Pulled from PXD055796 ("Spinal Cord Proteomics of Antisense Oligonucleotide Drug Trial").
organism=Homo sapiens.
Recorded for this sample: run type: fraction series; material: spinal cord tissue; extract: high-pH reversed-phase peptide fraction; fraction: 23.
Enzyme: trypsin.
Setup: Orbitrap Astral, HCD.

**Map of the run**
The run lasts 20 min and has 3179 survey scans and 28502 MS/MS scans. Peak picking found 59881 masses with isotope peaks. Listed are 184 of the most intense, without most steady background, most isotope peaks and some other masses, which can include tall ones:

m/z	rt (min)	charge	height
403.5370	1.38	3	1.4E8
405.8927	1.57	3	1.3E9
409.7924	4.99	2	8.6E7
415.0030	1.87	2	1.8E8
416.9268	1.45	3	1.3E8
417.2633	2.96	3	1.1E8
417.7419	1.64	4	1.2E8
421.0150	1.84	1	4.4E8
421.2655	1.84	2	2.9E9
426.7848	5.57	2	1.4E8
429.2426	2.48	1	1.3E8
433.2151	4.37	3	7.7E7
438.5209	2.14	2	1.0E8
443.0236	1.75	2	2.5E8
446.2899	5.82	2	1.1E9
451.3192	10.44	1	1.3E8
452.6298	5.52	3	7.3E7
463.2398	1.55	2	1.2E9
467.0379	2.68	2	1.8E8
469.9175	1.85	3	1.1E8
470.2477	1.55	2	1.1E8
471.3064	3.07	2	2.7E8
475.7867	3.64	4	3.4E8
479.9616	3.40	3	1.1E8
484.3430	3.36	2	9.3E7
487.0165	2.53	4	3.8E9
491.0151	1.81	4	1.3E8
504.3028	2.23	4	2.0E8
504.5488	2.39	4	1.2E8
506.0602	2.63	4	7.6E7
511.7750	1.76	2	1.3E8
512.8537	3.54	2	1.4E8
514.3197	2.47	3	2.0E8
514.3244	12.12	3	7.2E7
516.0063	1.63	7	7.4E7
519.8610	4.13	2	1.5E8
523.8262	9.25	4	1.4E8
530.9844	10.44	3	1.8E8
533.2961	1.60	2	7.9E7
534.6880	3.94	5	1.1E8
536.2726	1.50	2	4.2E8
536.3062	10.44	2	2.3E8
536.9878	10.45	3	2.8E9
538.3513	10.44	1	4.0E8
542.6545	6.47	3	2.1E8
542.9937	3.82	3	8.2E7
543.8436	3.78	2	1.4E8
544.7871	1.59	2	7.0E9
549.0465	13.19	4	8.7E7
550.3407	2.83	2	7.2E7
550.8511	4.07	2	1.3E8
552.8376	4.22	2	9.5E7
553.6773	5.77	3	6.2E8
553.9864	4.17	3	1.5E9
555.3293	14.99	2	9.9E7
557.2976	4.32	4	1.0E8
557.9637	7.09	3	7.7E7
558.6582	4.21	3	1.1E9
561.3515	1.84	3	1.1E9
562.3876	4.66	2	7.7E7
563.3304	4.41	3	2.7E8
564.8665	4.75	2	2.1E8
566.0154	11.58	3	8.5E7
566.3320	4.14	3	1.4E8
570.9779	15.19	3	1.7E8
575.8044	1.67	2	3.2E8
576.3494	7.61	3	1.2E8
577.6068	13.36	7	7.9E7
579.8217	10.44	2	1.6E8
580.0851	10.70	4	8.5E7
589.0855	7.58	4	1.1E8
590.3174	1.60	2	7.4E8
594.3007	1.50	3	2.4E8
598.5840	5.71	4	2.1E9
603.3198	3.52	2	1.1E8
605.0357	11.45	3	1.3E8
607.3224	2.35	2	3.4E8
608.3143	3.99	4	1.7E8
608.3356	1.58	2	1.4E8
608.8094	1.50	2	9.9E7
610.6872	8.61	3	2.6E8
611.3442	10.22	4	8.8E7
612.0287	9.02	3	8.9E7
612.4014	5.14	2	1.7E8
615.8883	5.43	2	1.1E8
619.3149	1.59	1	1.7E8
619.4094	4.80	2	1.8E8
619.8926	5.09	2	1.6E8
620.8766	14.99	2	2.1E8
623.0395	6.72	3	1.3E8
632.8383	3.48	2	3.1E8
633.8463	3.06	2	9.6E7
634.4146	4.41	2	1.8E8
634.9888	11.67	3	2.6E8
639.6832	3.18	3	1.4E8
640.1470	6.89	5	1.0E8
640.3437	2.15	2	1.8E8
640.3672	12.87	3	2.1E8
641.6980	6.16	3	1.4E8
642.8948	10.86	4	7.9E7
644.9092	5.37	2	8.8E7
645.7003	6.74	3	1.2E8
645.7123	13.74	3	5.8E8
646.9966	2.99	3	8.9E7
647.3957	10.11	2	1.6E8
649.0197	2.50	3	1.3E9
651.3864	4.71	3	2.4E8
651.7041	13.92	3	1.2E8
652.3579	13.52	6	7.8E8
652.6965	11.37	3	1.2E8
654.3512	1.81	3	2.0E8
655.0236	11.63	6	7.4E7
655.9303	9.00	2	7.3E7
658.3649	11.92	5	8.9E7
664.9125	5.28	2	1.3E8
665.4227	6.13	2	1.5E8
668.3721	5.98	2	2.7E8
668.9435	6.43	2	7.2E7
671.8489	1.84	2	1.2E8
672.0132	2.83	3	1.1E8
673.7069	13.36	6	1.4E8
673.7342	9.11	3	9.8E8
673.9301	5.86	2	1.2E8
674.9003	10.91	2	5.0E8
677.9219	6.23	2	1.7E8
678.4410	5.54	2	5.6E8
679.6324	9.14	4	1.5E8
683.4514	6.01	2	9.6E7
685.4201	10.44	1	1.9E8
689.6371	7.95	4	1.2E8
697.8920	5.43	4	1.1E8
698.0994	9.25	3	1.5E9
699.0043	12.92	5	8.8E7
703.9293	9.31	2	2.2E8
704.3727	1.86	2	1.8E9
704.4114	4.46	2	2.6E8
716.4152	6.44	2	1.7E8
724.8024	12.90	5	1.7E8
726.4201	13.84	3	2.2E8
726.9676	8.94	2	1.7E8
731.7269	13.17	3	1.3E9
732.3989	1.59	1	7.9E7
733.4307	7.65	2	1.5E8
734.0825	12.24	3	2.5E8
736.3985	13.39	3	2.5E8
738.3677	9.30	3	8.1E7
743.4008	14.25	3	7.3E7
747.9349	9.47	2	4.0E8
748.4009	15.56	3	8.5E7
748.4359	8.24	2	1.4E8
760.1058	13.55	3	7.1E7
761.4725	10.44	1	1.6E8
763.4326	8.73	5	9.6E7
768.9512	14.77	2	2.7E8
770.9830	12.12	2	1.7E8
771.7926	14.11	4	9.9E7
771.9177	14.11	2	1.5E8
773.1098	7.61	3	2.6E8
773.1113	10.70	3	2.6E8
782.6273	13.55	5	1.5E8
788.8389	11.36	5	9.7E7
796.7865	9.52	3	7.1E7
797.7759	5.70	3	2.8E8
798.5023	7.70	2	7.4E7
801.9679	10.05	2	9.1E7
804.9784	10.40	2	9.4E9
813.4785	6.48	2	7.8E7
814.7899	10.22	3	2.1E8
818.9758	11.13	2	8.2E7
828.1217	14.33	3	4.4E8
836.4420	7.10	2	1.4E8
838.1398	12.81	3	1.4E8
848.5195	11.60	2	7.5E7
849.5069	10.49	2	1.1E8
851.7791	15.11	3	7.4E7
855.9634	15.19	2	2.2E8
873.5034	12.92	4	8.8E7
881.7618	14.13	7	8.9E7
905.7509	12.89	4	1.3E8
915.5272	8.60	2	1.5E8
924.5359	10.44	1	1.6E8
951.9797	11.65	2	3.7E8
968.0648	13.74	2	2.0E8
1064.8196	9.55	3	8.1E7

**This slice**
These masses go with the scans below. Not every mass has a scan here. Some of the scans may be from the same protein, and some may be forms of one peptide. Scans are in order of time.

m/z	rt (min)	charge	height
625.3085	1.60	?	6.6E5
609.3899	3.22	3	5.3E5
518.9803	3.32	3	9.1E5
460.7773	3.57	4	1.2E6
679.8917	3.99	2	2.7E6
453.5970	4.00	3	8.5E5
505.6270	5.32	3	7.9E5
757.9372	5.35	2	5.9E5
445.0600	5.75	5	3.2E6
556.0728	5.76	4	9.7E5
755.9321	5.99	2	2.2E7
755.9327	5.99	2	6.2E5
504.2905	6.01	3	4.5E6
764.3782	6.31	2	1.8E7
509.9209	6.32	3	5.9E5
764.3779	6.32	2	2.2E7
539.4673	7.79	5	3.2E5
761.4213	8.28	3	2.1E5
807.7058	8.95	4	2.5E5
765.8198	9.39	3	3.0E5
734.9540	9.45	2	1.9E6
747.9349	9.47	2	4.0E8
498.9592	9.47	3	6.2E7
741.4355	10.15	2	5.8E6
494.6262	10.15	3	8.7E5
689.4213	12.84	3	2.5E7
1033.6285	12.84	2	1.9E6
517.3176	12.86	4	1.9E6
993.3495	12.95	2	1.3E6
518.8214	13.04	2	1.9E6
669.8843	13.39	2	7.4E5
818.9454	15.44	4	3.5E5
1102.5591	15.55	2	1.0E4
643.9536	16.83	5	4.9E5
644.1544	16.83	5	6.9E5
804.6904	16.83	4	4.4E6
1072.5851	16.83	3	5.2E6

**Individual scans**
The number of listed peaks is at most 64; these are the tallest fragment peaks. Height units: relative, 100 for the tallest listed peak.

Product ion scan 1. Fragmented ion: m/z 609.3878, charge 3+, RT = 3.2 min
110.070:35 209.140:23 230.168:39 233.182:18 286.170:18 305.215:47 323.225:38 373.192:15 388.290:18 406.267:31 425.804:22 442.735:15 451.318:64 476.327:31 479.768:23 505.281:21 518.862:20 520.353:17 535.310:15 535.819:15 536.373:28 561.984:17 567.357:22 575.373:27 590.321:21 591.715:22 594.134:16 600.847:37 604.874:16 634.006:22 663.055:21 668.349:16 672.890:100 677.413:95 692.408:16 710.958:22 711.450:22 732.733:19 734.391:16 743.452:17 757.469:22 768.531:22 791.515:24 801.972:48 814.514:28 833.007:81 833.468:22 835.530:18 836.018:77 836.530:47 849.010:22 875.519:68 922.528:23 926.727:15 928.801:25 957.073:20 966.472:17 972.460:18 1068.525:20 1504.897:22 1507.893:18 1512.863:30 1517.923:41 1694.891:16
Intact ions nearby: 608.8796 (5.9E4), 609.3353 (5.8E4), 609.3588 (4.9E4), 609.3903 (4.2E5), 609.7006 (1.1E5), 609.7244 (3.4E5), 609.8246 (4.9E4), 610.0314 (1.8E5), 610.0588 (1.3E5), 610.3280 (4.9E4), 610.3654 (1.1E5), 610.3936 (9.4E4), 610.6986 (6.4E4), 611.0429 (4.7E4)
Fragment matches: 451.32 is y1 +K(+304.21); 677.41 is y3 +PE; 875.52 is y5 +PT; 710.96 is y7^2+ +LK(+304.21); 406.27 is b1 +(+304.21)-T; 476.33 is b3^2+ +LK(+304.21); 575.37 is b5^2+ +PT; 305.22 is cleaved tag
Call: (+304.21)-TLK(+304.21)PTPEK(+304.21), more likely than not

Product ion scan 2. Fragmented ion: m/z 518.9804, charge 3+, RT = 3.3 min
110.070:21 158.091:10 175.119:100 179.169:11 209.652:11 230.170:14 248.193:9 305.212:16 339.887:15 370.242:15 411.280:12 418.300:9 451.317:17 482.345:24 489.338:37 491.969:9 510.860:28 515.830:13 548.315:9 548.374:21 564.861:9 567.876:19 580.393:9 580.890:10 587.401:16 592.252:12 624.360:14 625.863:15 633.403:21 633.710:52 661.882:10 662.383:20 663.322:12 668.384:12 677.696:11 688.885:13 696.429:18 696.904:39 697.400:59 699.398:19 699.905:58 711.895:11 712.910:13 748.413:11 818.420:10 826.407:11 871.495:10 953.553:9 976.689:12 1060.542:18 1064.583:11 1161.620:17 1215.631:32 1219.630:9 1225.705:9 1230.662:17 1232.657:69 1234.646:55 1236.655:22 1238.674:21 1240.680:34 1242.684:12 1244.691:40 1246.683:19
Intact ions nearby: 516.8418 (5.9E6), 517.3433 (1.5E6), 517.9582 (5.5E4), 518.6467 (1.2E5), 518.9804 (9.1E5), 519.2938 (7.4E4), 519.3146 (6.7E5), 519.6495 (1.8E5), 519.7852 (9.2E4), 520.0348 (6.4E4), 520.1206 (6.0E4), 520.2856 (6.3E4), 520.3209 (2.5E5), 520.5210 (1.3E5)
Fragment matches: 175.12 is y1 +R; 592.25 is y5; 818.42 is y7 +LI; 482.35 is b3^2+ +(+304.21)-K(+304.21)LI; 510.86 is b4^2+ +G; 567.88 is b5^2+ +N; 633.40 is b6^2+ +M; 158.09 is y1-NH3; 305.21 is cleaved tag
Call: (+304.21)-K(+304.21)LIGNMDR, almost certain

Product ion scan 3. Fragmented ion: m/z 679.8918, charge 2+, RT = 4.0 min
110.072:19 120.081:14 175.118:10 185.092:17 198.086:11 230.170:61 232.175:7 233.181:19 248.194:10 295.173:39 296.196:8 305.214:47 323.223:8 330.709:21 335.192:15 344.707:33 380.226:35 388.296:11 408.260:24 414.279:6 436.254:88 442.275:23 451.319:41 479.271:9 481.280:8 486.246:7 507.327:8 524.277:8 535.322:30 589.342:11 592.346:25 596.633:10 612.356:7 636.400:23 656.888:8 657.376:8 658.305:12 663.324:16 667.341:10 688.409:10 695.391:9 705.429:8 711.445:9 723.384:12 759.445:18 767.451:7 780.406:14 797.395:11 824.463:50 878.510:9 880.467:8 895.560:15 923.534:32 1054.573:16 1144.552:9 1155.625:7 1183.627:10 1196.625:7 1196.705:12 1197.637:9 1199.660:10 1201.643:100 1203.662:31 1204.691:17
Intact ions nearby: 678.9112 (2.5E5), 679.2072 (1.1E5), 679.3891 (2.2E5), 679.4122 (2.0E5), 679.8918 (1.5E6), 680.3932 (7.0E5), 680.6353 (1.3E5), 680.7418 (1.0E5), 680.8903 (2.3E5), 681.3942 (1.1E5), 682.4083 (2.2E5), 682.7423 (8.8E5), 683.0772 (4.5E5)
Fragment matches: 451.32 is y1 +K(+304.21); 636.40 is y3 +GQ; 824.46 is y5 +GM; 923.53 is y6 +V; 436.25 is b1 +(+304.21)-M; 535.32 is b2 +V; 592.35 is b3 +G; 723.38 is b4 +M; 780.41 is b5 +G; 408.26 is a1; 507.33 is a2; 695.39 is a4; 305.21 is cleaved tag
Call: (+304.21)-MVGMGQK(+304.21), almost certain

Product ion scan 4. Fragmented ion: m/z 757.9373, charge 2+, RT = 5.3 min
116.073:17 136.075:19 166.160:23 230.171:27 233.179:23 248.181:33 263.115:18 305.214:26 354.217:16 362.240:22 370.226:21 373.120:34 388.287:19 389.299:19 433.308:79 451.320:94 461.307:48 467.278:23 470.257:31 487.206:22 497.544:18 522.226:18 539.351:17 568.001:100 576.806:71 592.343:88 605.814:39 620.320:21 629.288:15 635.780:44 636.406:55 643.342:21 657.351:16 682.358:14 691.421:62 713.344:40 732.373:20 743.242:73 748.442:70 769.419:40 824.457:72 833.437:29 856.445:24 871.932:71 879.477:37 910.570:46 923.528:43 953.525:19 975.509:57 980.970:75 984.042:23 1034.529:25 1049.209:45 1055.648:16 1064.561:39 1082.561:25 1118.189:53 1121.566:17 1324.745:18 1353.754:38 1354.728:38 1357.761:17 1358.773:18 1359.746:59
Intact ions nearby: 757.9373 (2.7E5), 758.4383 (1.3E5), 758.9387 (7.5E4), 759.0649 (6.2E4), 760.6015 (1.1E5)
Relative to scan 3, the neutral mass is about 156.09 Da heavier. Recurring here: scan 3's y1, y3, y5 and y6. Shifted by that mass: that scan's b1 to 592.34 (b3 here), b2 to 691.42 (b4 here), b3 to 748.44 (b5 here), b4 to 879.48 (b6 here).
Fragment matches: 451.32 is y1 +K(+304.21); 636.41 is y3 +GQ; 824.46 is y5 +GM; 923.53 is y6 +V; 362.24 is b1 +(+304.21)-G; 461.31 is b2 +V; 592.34 is b3 +M; 691.42 is b4 +V; 748.44 is b5 +G; 879.48 is b6 +M; 1064.56 is b8 +GQ; 433.31 is a2; 305.21 is cleaved tag
Call: (+304.21)-GVMVGMGQK(+304.21), almost certain

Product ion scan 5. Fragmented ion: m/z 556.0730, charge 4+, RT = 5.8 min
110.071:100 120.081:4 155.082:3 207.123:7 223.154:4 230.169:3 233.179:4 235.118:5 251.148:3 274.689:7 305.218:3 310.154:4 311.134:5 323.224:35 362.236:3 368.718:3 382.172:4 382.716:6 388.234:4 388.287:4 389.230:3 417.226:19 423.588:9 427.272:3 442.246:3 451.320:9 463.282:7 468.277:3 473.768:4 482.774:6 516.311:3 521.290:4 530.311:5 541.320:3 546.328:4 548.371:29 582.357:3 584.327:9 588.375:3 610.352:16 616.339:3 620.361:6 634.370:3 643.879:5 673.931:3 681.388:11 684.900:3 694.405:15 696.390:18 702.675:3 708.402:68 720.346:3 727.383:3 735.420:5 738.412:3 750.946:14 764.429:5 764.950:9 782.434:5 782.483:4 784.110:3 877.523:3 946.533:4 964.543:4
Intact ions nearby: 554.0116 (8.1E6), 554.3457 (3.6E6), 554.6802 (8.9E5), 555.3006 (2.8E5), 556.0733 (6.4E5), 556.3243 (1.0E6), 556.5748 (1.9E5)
Fragment matches: 451.32 is y1 +K(+304.21); 548.37 is y2 +P; 274.69 is y2^2+; 782.48 is y4 +PH; 427.27 is y5^2+ +A; 546.33 is y7^2+ +HT; 388.23 is y8^3+ +A; 877.52 is y13^2+; 468.28 is b1 +(+304.21)-Y; 696.39 is b3 +LD; 417.23 is b4^2+ +H; 946.53 is b5 +L; 473.77 is b5^2+; 530.31 is b6^2+ +L; 634.37 is b8^2+ +AH; 310.15 is int AHT; 110.07 is imm H
Call: (+304.21)-YLDHLLAHTAPHPK(+304.21), almost certain

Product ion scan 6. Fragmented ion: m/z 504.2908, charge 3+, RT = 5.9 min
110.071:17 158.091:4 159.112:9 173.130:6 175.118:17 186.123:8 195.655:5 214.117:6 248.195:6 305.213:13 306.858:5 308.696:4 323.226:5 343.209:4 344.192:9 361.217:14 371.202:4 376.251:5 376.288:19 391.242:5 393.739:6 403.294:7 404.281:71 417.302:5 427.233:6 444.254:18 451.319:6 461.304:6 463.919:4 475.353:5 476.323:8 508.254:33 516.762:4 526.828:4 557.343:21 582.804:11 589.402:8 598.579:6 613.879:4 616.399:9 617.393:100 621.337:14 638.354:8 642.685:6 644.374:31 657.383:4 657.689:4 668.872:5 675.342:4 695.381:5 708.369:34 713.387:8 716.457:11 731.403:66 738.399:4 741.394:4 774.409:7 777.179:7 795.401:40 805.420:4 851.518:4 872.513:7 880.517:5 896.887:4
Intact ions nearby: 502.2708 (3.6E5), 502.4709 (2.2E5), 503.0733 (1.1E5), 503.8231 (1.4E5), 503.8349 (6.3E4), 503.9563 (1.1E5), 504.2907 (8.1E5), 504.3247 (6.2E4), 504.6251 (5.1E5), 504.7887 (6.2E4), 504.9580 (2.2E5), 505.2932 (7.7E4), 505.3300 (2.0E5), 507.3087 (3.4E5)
Fragment matches: 175.12 is y1 +R; 361.22 is y3 +SV; 508.25 is y4 +M(+15.99); 621.34 is y5 +I; 708.37 is y6 +S; 795.40 is y7 +S; 404.28 is b1 +(+304.21)-V; 617.39 is b3 +VN; 716.46 is b4 +V; 158.09 is y1-NH3; 343.21 is y3-H2O; 344.19 is y3-NH3; 444.25 is y4-CH4SO; 557.34 is y5-CH4SO; 644.37 is y6-CH4SO; 731.40 is y7-CH4SO; 872.51 is b6-H2O; 376.29 is a1; 475.35 is a2; 589.40 is a3; 186.12 is int VN-CO; 214.12 is int VN; 305.21 is cleaved tag
Call: (+304.21)-VVNVSSIM(+15.99)SVR, almost certain

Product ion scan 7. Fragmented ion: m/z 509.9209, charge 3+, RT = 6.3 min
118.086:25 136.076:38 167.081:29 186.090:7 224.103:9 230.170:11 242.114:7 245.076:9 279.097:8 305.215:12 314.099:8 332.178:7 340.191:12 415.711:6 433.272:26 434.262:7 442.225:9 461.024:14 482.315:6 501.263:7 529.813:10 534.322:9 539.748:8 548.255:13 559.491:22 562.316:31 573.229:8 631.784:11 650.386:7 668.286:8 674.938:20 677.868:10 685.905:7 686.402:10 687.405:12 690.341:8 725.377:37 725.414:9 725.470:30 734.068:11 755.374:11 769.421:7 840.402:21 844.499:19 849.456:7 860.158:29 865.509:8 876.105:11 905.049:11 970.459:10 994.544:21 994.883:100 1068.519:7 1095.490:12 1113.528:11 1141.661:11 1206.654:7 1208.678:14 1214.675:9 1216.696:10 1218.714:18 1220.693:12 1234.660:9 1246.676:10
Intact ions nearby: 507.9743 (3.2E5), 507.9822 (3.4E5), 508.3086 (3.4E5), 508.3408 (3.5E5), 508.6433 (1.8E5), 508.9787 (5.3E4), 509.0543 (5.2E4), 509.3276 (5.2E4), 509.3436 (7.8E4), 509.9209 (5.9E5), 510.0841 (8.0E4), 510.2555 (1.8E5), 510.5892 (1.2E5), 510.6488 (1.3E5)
Fragment matches: 118.09 is y1 +V; 1095.49 is y10; 433.27 is b1 +(+304.21)-Q; 562.32 is b2 +E; 725.38 is b3 +Y; 840.40 is b4 +D; 534.32 is a2; 224.10 is int SGP-H2O; 242.11 is int SGP; 136.08 is imm Y; 305.22 is cleaved tag
Call: (+304.21)-QEYDESGPSIV, almost certain

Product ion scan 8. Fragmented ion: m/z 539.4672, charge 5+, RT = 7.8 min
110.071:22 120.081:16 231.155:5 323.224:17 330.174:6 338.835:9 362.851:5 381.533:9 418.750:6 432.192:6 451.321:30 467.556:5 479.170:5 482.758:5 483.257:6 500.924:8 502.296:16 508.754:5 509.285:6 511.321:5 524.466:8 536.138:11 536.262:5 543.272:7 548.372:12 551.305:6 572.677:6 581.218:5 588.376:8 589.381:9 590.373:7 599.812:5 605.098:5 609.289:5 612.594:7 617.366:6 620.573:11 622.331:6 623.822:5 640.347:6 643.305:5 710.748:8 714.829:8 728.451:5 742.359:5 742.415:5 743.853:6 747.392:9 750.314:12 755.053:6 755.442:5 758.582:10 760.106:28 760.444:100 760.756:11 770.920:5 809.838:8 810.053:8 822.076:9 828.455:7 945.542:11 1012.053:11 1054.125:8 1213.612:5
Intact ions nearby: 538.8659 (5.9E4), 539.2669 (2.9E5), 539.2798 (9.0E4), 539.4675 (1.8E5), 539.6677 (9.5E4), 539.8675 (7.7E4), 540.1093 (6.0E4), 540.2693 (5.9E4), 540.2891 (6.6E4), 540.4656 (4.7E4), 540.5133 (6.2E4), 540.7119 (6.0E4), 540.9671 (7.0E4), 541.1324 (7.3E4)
Fragment matches: 451.32 is y1 +K(+304.21); 588.38 is y2 +H; 418.75 is y4^2+ +TF; 536.26 is y10^3+; 617.37 is b3 +(+304.21)-PSQ; 543.27 is b7^2+; 714.83 is b10-H2O^2+; 110.07 is imm H; 120.08 is imm F; 589.38 is y2 isotope
Call: (+304.21)-PSQMEHAMETMMFTFHK(+304.21) selected as M+2, about even

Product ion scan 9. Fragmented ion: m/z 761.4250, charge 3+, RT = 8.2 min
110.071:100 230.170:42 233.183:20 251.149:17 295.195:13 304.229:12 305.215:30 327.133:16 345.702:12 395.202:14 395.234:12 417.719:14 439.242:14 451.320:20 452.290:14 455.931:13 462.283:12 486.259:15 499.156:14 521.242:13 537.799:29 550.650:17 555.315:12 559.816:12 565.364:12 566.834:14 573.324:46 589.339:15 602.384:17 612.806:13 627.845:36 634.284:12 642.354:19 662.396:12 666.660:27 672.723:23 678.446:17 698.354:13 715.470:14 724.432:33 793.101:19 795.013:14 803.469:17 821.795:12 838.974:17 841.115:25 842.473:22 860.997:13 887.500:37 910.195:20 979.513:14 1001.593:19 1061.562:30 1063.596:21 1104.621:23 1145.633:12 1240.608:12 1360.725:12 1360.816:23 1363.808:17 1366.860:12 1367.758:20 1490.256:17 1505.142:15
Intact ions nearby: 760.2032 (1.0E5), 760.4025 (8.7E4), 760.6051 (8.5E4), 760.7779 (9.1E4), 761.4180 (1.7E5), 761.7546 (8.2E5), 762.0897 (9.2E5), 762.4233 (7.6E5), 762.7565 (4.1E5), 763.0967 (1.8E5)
Fragment matches: 451.32 is y1 +K(+304.21); 724.43 is y3 +C(+57.02)L; 887.50 is y4 +Y; 452.29 is b1 +(+304.21)-F; 589.34 is b2 +H; 345.70 is b3^2+ +T; 537.80 is b7^2+; 1145.63 is b8 +A; 573.32 is b8^2+; 842.47 is b5-H2O; 662.40 is a3; 110.07 is imm H; 305.22 is cleaved tag
Call: (+304.21)-FHTGLVDAHLYC(+57.02)LK(+304.21), almost certain

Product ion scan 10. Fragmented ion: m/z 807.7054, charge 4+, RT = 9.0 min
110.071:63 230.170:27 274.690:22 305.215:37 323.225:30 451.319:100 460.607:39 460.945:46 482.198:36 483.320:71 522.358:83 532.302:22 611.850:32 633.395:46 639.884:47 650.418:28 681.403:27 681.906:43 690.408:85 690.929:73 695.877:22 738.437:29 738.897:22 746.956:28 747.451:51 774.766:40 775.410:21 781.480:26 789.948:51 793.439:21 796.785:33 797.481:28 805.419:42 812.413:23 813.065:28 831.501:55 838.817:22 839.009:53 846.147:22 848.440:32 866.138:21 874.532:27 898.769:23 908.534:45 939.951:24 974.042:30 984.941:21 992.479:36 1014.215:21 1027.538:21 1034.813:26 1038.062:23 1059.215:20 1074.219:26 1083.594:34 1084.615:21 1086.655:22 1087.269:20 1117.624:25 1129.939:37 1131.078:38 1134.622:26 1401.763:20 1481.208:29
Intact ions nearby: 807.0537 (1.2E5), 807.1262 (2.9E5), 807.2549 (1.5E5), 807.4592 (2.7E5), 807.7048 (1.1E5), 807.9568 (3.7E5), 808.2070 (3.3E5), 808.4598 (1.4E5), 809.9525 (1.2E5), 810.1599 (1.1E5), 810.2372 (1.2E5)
Fragment matches: 451.32 is y1 +K(+304.21); 522.36 is y2 +A; 650.42 is y3 +Q; 797.48 is y4 +F; 483.32 is b3^2+ +(+304.21)-K(+304.21)ID; 639.88 is b6^2+ +GQQ; 690.41 is b7^2+ +T; 746.96 is b8^2+ +I; 839.01 is b10^2+ +IA; 1083.59 is b14^2+; 633.40 is y3-NH3; 681.40 is b7-H2O^2+; 681.91 is b7-NH3^2+; 738.44 is b8-NH3^2+; 482.20 is int ESHQ; 110.07 is imm H; 305.22 is cleaved tag; 747.45 is b8^2+ isotope
Call: (+304.21)-K(+304.21)IDGQQTIIAC(+57.02)IESHQFQAK(+304.21), almost certain

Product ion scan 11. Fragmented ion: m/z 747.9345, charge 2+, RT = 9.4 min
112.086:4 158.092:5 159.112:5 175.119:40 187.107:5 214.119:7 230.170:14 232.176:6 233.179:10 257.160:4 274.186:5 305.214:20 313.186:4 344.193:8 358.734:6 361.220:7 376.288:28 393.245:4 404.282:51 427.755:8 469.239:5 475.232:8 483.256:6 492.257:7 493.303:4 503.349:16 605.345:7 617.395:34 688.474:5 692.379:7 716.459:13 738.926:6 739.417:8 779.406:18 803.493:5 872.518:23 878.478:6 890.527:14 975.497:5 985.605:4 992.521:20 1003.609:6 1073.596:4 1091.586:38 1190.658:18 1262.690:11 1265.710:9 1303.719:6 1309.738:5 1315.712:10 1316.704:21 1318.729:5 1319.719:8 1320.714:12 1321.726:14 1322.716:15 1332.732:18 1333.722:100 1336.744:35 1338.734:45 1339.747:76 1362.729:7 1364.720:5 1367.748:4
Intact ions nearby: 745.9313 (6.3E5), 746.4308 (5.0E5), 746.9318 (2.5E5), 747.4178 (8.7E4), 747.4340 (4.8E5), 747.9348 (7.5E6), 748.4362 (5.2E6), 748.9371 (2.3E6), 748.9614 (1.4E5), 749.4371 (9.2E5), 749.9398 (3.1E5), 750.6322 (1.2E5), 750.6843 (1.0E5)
Compared with scan 6, this peptide measures about 16.00 Da lighter. Recurring here: that scan's b1, b3, b4, y1 and y3. Moved by the same mass: that scan's y4 to 492.26, y5 to 605.35, y6 to 692.38, y7 to 779.41.
Fragment matches: 175.12 is y1 +R; 274.19 is y2 +V; 361.22 is y3 +S; 492.26 is y4 +M; 605.35 is y5 +I; 692.38 is y6 +S; 779.41 is y7 +S; 878.48 is y8 +V; 992.52 is y9 +N; 1091.59 is y10 +V; 404.28 is b1 +(+304.21)-V; 503.35 is b2 +V; 617.40 is b3 +N; 716.46 is b4 +V; 803.49 is b5 +S; 890.53 is b6 +S; 1003.61 is b7 +I; 158.09 is y1-NH3; 257.16 is y2-NH3; 344.19 is y3-NH3; 475.23 is y4-NH3; 975.50 is y9-NH3; 872.52 is b6-H2O; 985.61 is b7-H2O; 1303.72 is b10-NH3; 376.29 is a1; 738.93 is precursor-H2O^2+; 739.42 is precursor-NH3^2+; 159.11 is int VS-CO; 187.11 is int VS; 214.12 is int VN; 313.19 is int VNV; 112.09 is imm R-NH3; 305.21 is cleaved tag
Call: (+304.21)-VVNVSSIMSVR, almost certain

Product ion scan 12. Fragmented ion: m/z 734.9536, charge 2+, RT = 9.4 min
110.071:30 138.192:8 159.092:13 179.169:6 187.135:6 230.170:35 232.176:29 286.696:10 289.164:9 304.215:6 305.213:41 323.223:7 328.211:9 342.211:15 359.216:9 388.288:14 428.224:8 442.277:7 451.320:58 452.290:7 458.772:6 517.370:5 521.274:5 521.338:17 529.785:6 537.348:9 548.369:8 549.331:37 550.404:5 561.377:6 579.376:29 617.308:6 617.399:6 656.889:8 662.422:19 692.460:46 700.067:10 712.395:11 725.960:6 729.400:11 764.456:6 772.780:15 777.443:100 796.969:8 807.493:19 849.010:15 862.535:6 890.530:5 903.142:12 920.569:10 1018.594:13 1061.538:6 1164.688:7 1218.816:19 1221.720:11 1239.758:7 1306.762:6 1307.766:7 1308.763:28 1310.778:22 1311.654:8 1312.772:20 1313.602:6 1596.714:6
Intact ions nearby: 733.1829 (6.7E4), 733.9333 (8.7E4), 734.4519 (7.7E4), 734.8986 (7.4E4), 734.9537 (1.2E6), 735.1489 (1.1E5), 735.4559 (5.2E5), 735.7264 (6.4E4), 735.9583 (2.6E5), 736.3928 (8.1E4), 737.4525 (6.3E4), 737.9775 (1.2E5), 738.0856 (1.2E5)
Fragment matches: 451.32 is y1 +K(+304.21); 579.38 is y2 +Q; 692.46 is y3 +I; 807.49 is y4 +D; 920.57 is y5 +L; 549.33 is b2 +(+304.21)-PF; 662.42 is b3 +L; 777.44 is b4 +D; 890.53 is b5 +I; 1018.59 is b6 +Q; 521.34 is a2; 862.54 is a5; 305.21 is cleaved tag
Call: (+304.21)-PFLDIQK(+304.21), highly likely

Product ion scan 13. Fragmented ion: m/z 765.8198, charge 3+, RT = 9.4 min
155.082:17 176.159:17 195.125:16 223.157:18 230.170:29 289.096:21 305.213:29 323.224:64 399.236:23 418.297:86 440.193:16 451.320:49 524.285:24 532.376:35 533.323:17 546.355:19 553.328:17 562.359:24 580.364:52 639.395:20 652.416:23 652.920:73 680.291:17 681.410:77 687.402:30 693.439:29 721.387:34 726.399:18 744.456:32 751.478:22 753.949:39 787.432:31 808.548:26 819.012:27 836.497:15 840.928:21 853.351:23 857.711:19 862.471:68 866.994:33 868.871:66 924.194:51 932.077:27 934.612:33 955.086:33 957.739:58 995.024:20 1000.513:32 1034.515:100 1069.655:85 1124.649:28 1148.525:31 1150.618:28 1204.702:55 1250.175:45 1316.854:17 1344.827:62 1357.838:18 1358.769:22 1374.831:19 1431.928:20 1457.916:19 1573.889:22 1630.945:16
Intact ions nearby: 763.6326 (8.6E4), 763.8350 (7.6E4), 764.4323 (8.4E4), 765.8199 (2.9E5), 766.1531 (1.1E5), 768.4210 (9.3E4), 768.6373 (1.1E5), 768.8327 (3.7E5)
Fragment matches: 451.32 is y1 +K(+304.21); 580.36 is y2 +E; 681.41 is y3 +T; 1204.70 is y8; 819.01 is y9^2+ +K(+304.21); 418.30 is b1 +(+304.21)-I; 546.36 is b2 +Q; 652.42 is b6^2+; 751.48 is b8^2+ +VV; 562.36 is y2-H2O; 693.44 is b7-NH3^2+; 744.46 is int K(+304.21)PDV; 305.21 is cleaved tag
Call: (+304.21)-IQLK(+304.21)PDVVITEK(+304.21), almost certain

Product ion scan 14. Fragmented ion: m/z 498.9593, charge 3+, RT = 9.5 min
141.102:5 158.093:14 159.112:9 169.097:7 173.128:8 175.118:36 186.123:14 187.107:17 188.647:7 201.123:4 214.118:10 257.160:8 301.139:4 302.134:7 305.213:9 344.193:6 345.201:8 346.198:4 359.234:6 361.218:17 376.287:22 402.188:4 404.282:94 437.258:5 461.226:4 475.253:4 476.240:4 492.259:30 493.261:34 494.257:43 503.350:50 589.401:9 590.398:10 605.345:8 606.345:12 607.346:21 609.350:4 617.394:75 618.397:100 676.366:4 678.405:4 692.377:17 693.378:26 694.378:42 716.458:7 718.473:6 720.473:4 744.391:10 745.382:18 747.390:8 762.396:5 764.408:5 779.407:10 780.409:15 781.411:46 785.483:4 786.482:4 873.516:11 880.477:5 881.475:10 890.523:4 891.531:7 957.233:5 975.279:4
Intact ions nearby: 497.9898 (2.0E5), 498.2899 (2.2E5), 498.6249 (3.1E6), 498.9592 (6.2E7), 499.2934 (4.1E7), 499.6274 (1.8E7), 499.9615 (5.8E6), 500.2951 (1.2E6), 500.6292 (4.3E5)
The same neutral mass as scan 11, at another charge and at about the same time. The peaks in common include that scan's b4, b6, y1, y3, y4, y5, y6 and y7.
Fragment matches: 175.12 is y1 +R; 361.22 is y3 +SV; 492.26 is y4 +M; 605.35 is y5 +I; 692.38 is y6 +S; 779.41 is y7 +S; 404.28 is b1 +(+304.21)-V; 503.35 is b2 +V; 617.39 is b3 +N; 716.46 is b4 +V; 890.52 is b6 +SS; 158.09 is y1-NH3; 257.16 is y2-NH3; 344.19 is y3-NH3; 785.48 is b5-H2O; 376.29 is a1; 589.40 is a3; 159.11 is int VS-CO; 169.10 is int VS-H2O; 173.13 is int SI-CO; 186.12 is int VN-CO; 187.11 is int VS; 201.12 is int SI; 214.12 is int VN; 305.21 is cleaved tag
Call: (+304.21)-VVNVSSIMSVR, almost certain

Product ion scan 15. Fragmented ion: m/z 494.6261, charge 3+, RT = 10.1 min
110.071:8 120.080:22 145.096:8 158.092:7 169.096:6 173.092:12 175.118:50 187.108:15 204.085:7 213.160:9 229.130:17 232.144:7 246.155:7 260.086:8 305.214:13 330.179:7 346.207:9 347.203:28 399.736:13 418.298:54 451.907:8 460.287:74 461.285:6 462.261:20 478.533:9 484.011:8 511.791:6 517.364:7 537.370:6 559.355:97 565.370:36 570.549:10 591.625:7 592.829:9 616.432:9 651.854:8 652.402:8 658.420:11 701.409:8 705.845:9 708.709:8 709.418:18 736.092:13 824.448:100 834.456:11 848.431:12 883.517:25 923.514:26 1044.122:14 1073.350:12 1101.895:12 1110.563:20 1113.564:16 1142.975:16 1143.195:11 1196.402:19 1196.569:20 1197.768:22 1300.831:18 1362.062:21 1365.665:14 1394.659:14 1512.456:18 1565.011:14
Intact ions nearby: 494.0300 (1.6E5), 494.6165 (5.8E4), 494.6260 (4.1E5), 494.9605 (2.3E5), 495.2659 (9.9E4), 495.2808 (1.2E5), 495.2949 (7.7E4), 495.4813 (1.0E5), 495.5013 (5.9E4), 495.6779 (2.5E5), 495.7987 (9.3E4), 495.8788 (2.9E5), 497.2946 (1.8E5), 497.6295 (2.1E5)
Fragment matches: 175.12 is y1 +R; 246.16 is y2 +A; 347.20 is y3 +T; 460.29 is y4 +L; 559.36 is y5 +V; 658.42 is y6 +V; 418.30 is b1 +(+304.21)-L; 565.37 is b2 +F; 652.40 is b3 +S; 709.42 is b4 +G; 824.45 is b5 +D; 923.51 is b6 +V; 158.09 is y1-NH3; 229.13 is y2-NH3; 330.18 is y3-NH3; 537.37 is a2; 145.10 is int TA-CO; 173.09 is int TA; 213.16 is int VL; 260.09 is int SGD; 120.08 is imm F; 305.21 is cleaved tag
Call: (+304.21)-LFSGDVVLTAR, almost certain

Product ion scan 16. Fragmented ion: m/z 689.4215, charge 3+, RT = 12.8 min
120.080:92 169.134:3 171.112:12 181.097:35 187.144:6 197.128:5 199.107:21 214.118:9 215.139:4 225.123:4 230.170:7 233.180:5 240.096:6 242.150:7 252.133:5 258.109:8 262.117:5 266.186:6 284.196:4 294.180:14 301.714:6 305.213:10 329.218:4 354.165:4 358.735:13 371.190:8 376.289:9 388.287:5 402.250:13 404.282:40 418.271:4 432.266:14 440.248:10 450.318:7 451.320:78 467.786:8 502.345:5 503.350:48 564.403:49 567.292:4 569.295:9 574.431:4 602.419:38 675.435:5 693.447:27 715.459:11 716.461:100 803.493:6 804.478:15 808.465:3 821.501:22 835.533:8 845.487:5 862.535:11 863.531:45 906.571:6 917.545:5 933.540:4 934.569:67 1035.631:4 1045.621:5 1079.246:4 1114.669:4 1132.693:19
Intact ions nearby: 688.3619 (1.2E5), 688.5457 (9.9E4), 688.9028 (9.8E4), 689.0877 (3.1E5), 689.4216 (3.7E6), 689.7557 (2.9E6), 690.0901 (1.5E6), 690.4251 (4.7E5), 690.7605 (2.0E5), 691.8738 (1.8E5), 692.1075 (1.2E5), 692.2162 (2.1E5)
Fragment matches: 451.32 is y1 +K(+304.21); 564.40 is y2 +I; 693.45 is y3 +E; 821.50 is y4 +Q; 1035.63 is y6 +TI; 1132.69 is y7 +P; 404.28 is b1 +(+304.21)-V; 503.35 is b2 +V; 602.42 is b3 +V; 716.46 is b4 +N; 863.53 is b5 +F; 934.57 is b6 +A; 675.44 is y3-H2O; 803.49 is y4-H2O; 804.48 is y4-NH3; 402.25 is y4-H2O^2+; 917.55 is b6-NH3; 376.29 is a1; 835.53 is a5; 906.57 is a6; 171.11 is int PT-CO; 181.10 is int PT-H2O; 187.14 is int TI-CO; 197.13 is int TI-H2O; 199.11 is int PT; 214.12 is int VN; 215.14 is int TI; 240.10 is int QE-H2O; 242.15 is int IQ; 258.11 is int QE; 262.12 is int NF; 371.19 is int IQE; 440.25 is int PTIQ; 569.30 is int PTIQE; 120.08 is imm F; 305.21 is cleaved tag
Call: (+304.21)-VVVNFAPTIQEIK(+304.21), almost certain

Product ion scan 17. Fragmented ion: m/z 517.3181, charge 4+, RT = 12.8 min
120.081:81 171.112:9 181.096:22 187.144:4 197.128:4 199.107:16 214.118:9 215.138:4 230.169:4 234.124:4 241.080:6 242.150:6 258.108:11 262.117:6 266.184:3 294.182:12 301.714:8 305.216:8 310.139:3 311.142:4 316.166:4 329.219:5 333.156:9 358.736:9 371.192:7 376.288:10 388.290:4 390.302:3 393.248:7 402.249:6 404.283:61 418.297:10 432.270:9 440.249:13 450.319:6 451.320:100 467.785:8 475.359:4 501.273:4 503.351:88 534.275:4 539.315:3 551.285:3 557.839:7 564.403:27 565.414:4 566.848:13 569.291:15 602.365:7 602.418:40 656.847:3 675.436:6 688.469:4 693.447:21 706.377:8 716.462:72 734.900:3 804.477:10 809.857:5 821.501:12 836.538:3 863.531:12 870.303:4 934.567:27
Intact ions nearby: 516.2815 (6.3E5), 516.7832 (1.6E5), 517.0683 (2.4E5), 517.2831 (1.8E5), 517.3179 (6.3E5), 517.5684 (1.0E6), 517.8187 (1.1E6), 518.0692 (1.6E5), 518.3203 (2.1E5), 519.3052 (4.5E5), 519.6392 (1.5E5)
Same neutral mass as scan 16, at another charge and at about the same time. Recurring here: scan 16's b3, b4, b5, b6, y1, y2, y3 and y4.
Fragment matches: 451.32 is y1 +K(+304.21); 564.40 is y2 +I; 693.45 is y3 +E; 821.50 is y4 +Q; 566.85 is y7^2+ +PTI; 602.37 is y8^2+ +A; 404.28 is b1 +(+304.21)-V; 503.35 is b2 +V; 602.42 is b3 +V; 716.46 is b4 +N; 863.53 is b5 +F; 934.57 is b6 +A; 675.44 is y3-H2O; 804.48 is y4-NH3; 402.25 is y4-H2O^2+; 557.84 is y7-H2O^2+; 376.29 is a1; 475.36 is a2; 688.47 is a4; 171.11 is int PT-CO; 181.10 is int PT-H2O; 187.14 is int TI-CO; 197.13 is int TI-H2O; 199.11 is int PT; 214.12 is int VN; 215.14 is int TI; 234.12 is int NF-CO; 242.15 is int IQ; 258.11 is int QE; 262.12 is int NF; 316.17 is int FAP; 333.16 is int NFA; 371.19 is int IQE; 440.25 is int PTIQ; 569.29 is int PTIQE; 120.08 is imm F; 305.22 is cleaved tag
Call: (+304.21)-VVVNFAPTIQEIK(+304.21), almost certain

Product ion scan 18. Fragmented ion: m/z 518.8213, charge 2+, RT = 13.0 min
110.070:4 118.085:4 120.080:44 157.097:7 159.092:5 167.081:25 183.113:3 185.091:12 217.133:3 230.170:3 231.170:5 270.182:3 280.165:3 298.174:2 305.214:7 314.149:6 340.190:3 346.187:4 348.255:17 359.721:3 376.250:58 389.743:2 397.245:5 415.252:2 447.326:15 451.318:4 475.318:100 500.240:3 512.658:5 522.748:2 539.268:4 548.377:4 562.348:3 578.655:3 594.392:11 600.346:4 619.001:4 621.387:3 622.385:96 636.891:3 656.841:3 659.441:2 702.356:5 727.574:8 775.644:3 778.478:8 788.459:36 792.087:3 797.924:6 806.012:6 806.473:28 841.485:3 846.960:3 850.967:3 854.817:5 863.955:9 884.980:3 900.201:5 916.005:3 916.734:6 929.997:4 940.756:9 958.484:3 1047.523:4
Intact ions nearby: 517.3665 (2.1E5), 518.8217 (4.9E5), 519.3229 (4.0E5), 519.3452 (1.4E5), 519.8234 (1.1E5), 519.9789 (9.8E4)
Fragment matches: 118.09 is y1 +V; 231.17 is y2 +I; 415.25 is y4 +PS; 376.25 is b1 +(+304.21)-A; 475.32 is b2 +V; 622.39 is b3 +F; 806.47 is b5 +PS; 397.25 is y4-H2O; 788.46 is b5-H2O; 348.26 is a1; 447.33 is a2; 594.39 is a3; 778.48 is a5; 157.10 is int PS-CO; 167.08 is int PS-H2O; 185.09 is int PS; 280.17 is int PSI-H2O; 298.17 is int PSI; 120.08 is imm F; 305.21 is cleaved tag
Call: (+304.21)-AVFPSIV, highly likely

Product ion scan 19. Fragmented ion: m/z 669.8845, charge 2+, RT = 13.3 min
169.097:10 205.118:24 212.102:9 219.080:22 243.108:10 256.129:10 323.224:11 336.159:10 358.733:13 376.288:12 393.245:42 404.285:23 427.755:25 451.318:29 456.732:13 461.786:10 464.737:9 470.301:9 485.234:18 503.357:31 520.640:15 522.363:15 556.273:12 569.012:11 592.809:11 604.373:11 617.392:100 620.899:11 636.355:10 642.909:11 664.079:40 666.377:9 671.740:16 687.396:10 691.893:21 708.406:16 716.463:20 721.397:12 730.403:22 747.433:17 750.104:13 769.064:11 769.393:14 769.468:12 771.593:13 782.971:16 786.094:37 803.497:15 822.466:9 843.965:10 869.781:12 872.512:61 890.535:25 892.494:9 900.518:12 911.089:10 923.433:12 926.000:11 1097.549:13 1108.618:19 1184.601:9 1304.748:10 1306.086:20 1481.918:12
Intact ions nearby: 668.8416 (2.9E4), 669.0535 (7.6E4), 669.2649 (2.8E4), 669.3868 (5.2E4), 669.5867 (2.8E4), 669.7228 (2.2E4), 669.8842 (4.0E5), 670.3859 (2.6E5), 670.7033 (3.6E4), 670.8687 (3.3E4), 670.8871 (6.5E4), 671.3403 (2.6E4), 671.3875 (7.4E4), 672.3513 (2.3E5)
Relative to scan 11, this peptide measures about 156.10 Da lighter. The peaks in common include that scan's b1, b2, b3, b4, b5 and b6. Shifted by that mass: scan 11's y3 to 205.12 (y2 here), y4 to 336.16 (y3 here).
Fragment matches: 205.12 is y2 +SV; 336.16 is y3 +M; 404.29 is b1 +(+304.21)-V; 503.36 is b2 +V; 617.39 is b3 +N; 716.46 is b4 +V; 803.50 is b5 +S; 890.54 is b6 +S; 872.51 is b6-H2O; 376.29 is a1
Call: (+304.21)-VVNVSSIMSV, almost certain

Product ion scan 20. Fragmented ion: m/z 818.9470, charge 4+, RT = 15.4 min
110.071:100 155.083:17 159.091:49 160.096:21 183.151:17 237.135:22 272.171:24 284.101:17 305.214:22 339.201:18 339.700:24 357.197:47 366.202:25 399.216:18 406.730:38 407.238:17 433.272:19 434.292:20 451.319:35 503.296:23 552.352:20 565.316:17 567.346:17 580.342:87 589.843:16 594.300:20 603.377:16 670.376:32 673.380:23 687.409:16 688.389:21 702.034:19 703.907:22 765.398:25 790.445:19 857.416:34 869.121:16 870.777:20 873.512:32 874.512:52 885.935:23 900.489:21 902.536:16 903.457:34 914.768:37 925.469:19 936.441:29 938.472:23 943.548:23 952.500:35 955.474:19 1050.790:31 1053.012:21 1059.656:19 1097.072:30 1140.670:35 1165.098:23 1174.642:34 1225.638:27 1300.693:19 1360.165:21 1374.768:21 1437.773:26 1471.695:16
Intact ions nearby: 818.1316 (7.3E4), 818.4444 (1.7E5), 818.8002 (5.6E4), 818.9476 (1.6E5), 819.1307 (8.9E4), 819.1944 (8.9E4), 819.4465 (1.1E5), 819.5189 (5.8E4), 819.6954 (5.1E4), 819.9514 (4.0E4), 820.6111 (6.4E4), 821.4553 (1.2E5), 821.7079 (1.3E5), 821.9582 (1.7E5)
Fragment matches: no assignments
Call: not identified

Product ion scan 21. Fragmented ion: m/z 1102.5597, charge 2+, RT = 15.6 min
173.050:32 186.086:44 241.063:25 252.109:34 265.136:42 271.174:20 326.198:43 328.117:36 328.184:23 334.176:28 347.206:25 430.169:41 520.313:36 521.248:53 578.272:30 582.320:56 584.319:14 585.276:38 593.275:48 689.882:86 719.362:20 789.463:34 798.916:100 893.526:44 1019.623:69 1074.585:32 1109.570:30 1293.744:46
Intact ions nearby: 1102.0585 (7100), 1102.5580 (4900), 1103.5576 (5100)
Fragment matches: no assignments
Call: no peptide assigned

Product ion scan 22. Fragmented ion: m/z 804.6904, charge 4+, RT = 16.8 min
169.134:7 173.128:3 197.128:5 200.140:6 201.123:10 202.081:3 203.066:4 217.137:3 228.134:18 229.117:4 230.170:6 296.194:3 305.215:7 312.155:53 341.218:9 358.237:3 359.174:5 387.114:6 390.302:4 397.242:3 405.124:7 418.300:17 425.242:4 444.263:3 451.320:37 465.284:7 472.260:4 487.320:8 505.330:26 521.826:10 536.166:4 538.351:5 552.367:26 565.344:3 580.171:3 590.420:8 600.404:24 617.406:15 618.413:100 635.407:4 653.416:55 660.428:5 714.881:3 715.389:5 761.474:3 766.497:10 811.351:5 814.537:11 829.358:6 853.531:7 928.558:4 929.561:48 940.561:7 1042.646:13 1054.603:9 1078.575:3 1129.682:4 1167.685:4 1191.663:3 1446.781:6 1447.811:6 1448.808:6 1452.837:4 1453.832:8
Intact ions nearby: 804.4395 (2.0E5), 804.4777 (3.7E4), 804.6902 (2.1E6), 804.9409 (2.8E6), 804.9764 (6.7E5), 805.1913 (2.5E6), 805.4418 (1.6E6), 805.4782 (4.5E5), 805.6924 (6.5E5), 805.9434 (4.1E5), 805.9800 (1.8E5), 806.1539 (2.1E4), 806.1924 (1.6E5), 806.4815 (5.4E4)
Fragment matches: 451.32 is y1 +K(+304.21); 552.37 is y2 +T; 653.42 is y3 +T; 766.50 is y4 +I; 853.53 is y5 +S; 940.56 is y6 +S; 1054.60 is y7 +N; 1167.69 is y8 +I; 418.30 is b1 +(+304.21)-I; 505.33 is b2 +S; 618.41 is b3 +I; 814.54 is b5 +PV; 929.56 is b6 +D; 1042.65 is b7 +I; 1129.68 is b8 +S; 1446.78 is b11 +DSD; 635.41 is y3-H2O; 487.32 is b2-H2O; 600.40 is b3-H2O; 390.30 is a1; 590.42 is a3; 169.13 is int PV-CO; 173.13 is int SI-CO; 197.13 is int PV; 200.14 is int LN-CO; 201.12 is int SI; 202.08 is int NS; 203.07 is int SD; 228.13 is int LN; 229.12 is int DI; 312.16 is int PVD; 341.22 is int LNI; 359.17 is int MLN; 397.24 is int SIPV; 405.12 is int SDSD; 425.24 is int IPVD; 472.26 is int MLNI; 305.22 is cleaved tag
Call: (+304.21)-ISIPVDISDSDMMLNIINSSITTK(+304.21), almost certain
Likely interfering peptide: (+304.21)-LIETYFSK(+304.21), charge 2, m/z 804.98; its peaks: 538.35 is y2; 660.43 is b3; 761.47 is b4; 1078.58 is y6; 1191.66 is y7

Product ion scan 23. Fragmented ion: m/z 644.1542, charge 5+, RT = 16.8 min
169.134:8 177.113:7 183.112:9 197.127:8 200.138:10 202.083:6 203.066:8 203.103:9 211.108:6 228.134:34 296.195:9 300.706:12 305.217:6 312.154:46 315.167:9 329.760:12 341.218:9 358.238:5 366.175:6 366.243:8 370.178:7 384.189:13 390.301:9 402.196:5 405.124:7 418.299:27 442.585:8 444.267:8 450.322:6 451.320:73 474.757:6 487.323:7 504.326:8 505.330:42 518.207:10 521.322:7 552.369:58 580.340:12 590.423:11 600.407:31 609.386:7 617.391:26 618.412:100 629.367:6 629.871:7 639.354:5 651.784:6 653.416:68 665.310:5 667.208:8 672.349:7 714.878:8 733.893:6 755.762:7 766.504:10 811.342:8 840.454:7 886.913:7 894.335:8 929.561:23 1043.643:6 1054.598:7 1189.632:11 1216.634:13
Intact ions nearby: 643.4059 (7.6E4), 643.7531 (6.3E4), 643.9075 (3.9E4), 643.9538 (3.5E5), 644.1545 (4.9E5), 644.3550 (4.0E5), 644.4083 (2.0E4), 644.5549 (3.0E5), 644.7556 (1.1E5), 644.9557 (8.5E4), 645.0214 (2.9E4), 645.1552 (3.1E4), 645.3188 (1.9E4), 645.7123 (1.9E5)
Fragment matches: 451.32 is y1 +K(+304.21); 552.37 is y2 +T; 653.42 is y3 +T; 766.50 is y4 +I; 1054.60 is y7 +NSS; 418.30 is b1 +(+304.21)-I; 505.33 is b2 +S; 618.41 is b3 +I; 929.56 is b6 +PVD; 487.32 is b2-H2O; 600.41 is b3-H2O; 390.30 is a1; 590.42 is a3; 169.13 is int PV-CO; 197.13 is int PV; 200.14 is int LN-CO; 202.08 is int NS; 203.07 is int SD; 203.10 is int TT; 228.13 is int LN; 312.15 is int PVD; 315.17 is int INS; 341.22 is int LNI; 402.20 is int INSS; 405.12 is int SDSD; 305.22 is cleaved tag
Call: (+304.21)-ISIPVDISDSDMMLNIINSSITTK(+304.21) selected as M+1, highly likely

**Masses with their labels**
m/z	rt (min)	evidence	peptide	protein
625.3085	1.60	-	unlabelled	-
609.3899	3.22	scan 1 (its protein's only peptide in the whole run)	(+304.21)-TLK(+304.21)PTPEK(+304.21) (uncertain)	ITGA8, if the peptide is right (rests on one peptide)
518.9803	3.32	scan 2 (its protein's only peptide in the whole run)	(+304.21)-K(+304.21)LIGNMDR	PXK (rests on one peptide)
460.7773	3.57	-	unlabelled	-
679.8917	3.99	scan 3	(+304.21)-MVGMGQK(+304.21)	ACTG1 (or a close relative)
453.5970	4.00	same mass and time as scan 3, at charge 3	(+304.21)-MVGMGQK(+304.21)	ACTG1 (or a close relative)
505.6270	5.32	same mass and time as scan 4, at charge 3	(+304.21)-GVMVGMGQK(+304.21)	ACTG1 (or a close relative)
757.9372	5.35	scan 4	(+304.21)-GVMVGMGQK(+304.21)	ACTG1 (or a close relative)
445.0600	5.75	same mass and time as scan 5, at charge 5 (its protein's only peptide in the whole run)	(+304.21)-YLDHLLAHTAPHPK(+304.21)	PHKA1 (rests on one peptide)
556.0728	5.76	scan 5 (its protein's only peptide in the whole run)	(+304.21)-YLDHLLAHTAPHPK(+304.21)	PHKA1 (rests on one peptide)
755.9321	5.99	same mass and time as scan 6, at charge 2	(+304.21)-VVNVSSIM(+15.99)SVR	CBR1
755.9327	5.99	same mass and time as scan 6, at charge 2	(+304.21)-VVNVSSIM(+15.99)SVR	CBR1
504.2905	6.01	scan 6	(+304.21)-VVNVSSIM(+15.99)SVR	CBR1
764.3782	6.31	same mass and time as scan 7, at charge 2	(+304.21)-QEYDESGPSIV	ACTG1 (or a close relative)
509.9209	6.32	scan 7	(+304.21)-QEYDESGPSIV	ACTG1 (or a close relative)
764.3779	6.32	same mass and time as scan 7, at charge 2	(+304.21)-QEYDESGPSIV	ACTG1 (or a close relative)
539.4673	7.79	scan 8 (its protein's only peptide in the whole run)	(+304.21)-PSQMEHAMETMMFTFHK(+304.21) selected as M+2 (only a guess)	S100A10, if the peptide is right (rests on one peptide)
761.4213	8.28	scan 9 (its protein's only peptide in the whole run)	(+304.21)-FHTGLVDAHLYC(+57.02)LK(+304.21)	EIF2B3 (rests on one peptide)
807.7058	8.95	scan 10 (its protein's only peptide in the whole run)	(+304.21)-K(+304.21)IDGQQTIIAC(+57.02)IESHQFQAK(+304.21)	CAPZA2 (rests on one peptide)
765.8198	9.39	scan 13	(+304.21)-IQLK(+304.21)PDVVITEK(+304.21)	CCT3
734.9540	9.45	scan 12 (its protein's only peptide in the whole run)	(+304.21)-PFLDIQK(+304.21)	NDUFS5 (rests on one peptide)
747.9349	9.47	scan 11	(+304.21)-VVNVSSIMSVR	CBR1
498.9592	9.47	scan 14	(+304.21)-VVNVSSIMSVR	CBR1
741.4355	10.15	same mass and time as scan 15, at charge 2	(+304.21)-LFSGDVVLTAR	CBR1
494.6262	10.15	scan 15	(+304.21)-LFSGDVVLTAR	CBR1
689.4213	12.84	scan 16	(+304.21)-VVVNFAPTIQEIK(+304.21)	NEGR1
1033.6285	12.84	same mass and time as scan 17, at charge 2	(+304.21)-VVVNFAPTIQEIK(+304.21)	NEGR1
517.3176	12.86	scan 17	(+304.21)-VVVNFAPTIQEIK(+304.21)	NEGR1
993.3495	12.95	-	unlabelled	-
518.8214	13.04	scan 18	(+304.21)-AVFPSIV	ACTG1 (or a close relative)
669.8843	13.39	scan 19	(+304.21)-VVNVSSIMSV	CBR1
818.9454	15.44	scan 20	unlabelled	-
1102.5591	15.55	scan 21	unlabelled	-
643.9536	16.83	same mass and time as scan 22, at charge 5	(+304.21)-ISIPVDISDSDMMLNIINSSITTK(+304.21)	CCT3
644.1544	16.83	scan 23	(+304.21)-ISIPVDISDSDMMLNIINSSITTK(+304.21) selected as M+1	CCT3
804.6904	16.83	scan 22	(+304.21)-ISIPVDISDSDMMLNIINSSITTK(+304.21)	CCT3
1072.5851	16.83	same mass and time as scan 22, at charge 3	(+304.21)-ISIPVDISDSDMMLNIINSSITTK(+304.21)	CCT3

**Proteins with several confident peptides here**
- Scans 3, 4, 7 and 18: 4 peptides of Actin, cytoplasmic 2 (ACTG1, P63261). These scans cover residues 29-35, 42-50 and 360-370 of its 375 residues. Each could also come from a close relative.
- Scans 6, 11, 14, 15 and 19: 3 peptides of Carbonyl reductase [NADPH] 1 (CBR1, P16152). These scans cover residues 28-38 and 135-145 of its 277 residues.
- Scans 13, 22 and 23: 2 peptides of T-complex protein 1 subunit gamma (CCT3, P49368). These scans cover residues 140-163 and 283-294 of its 545 residues.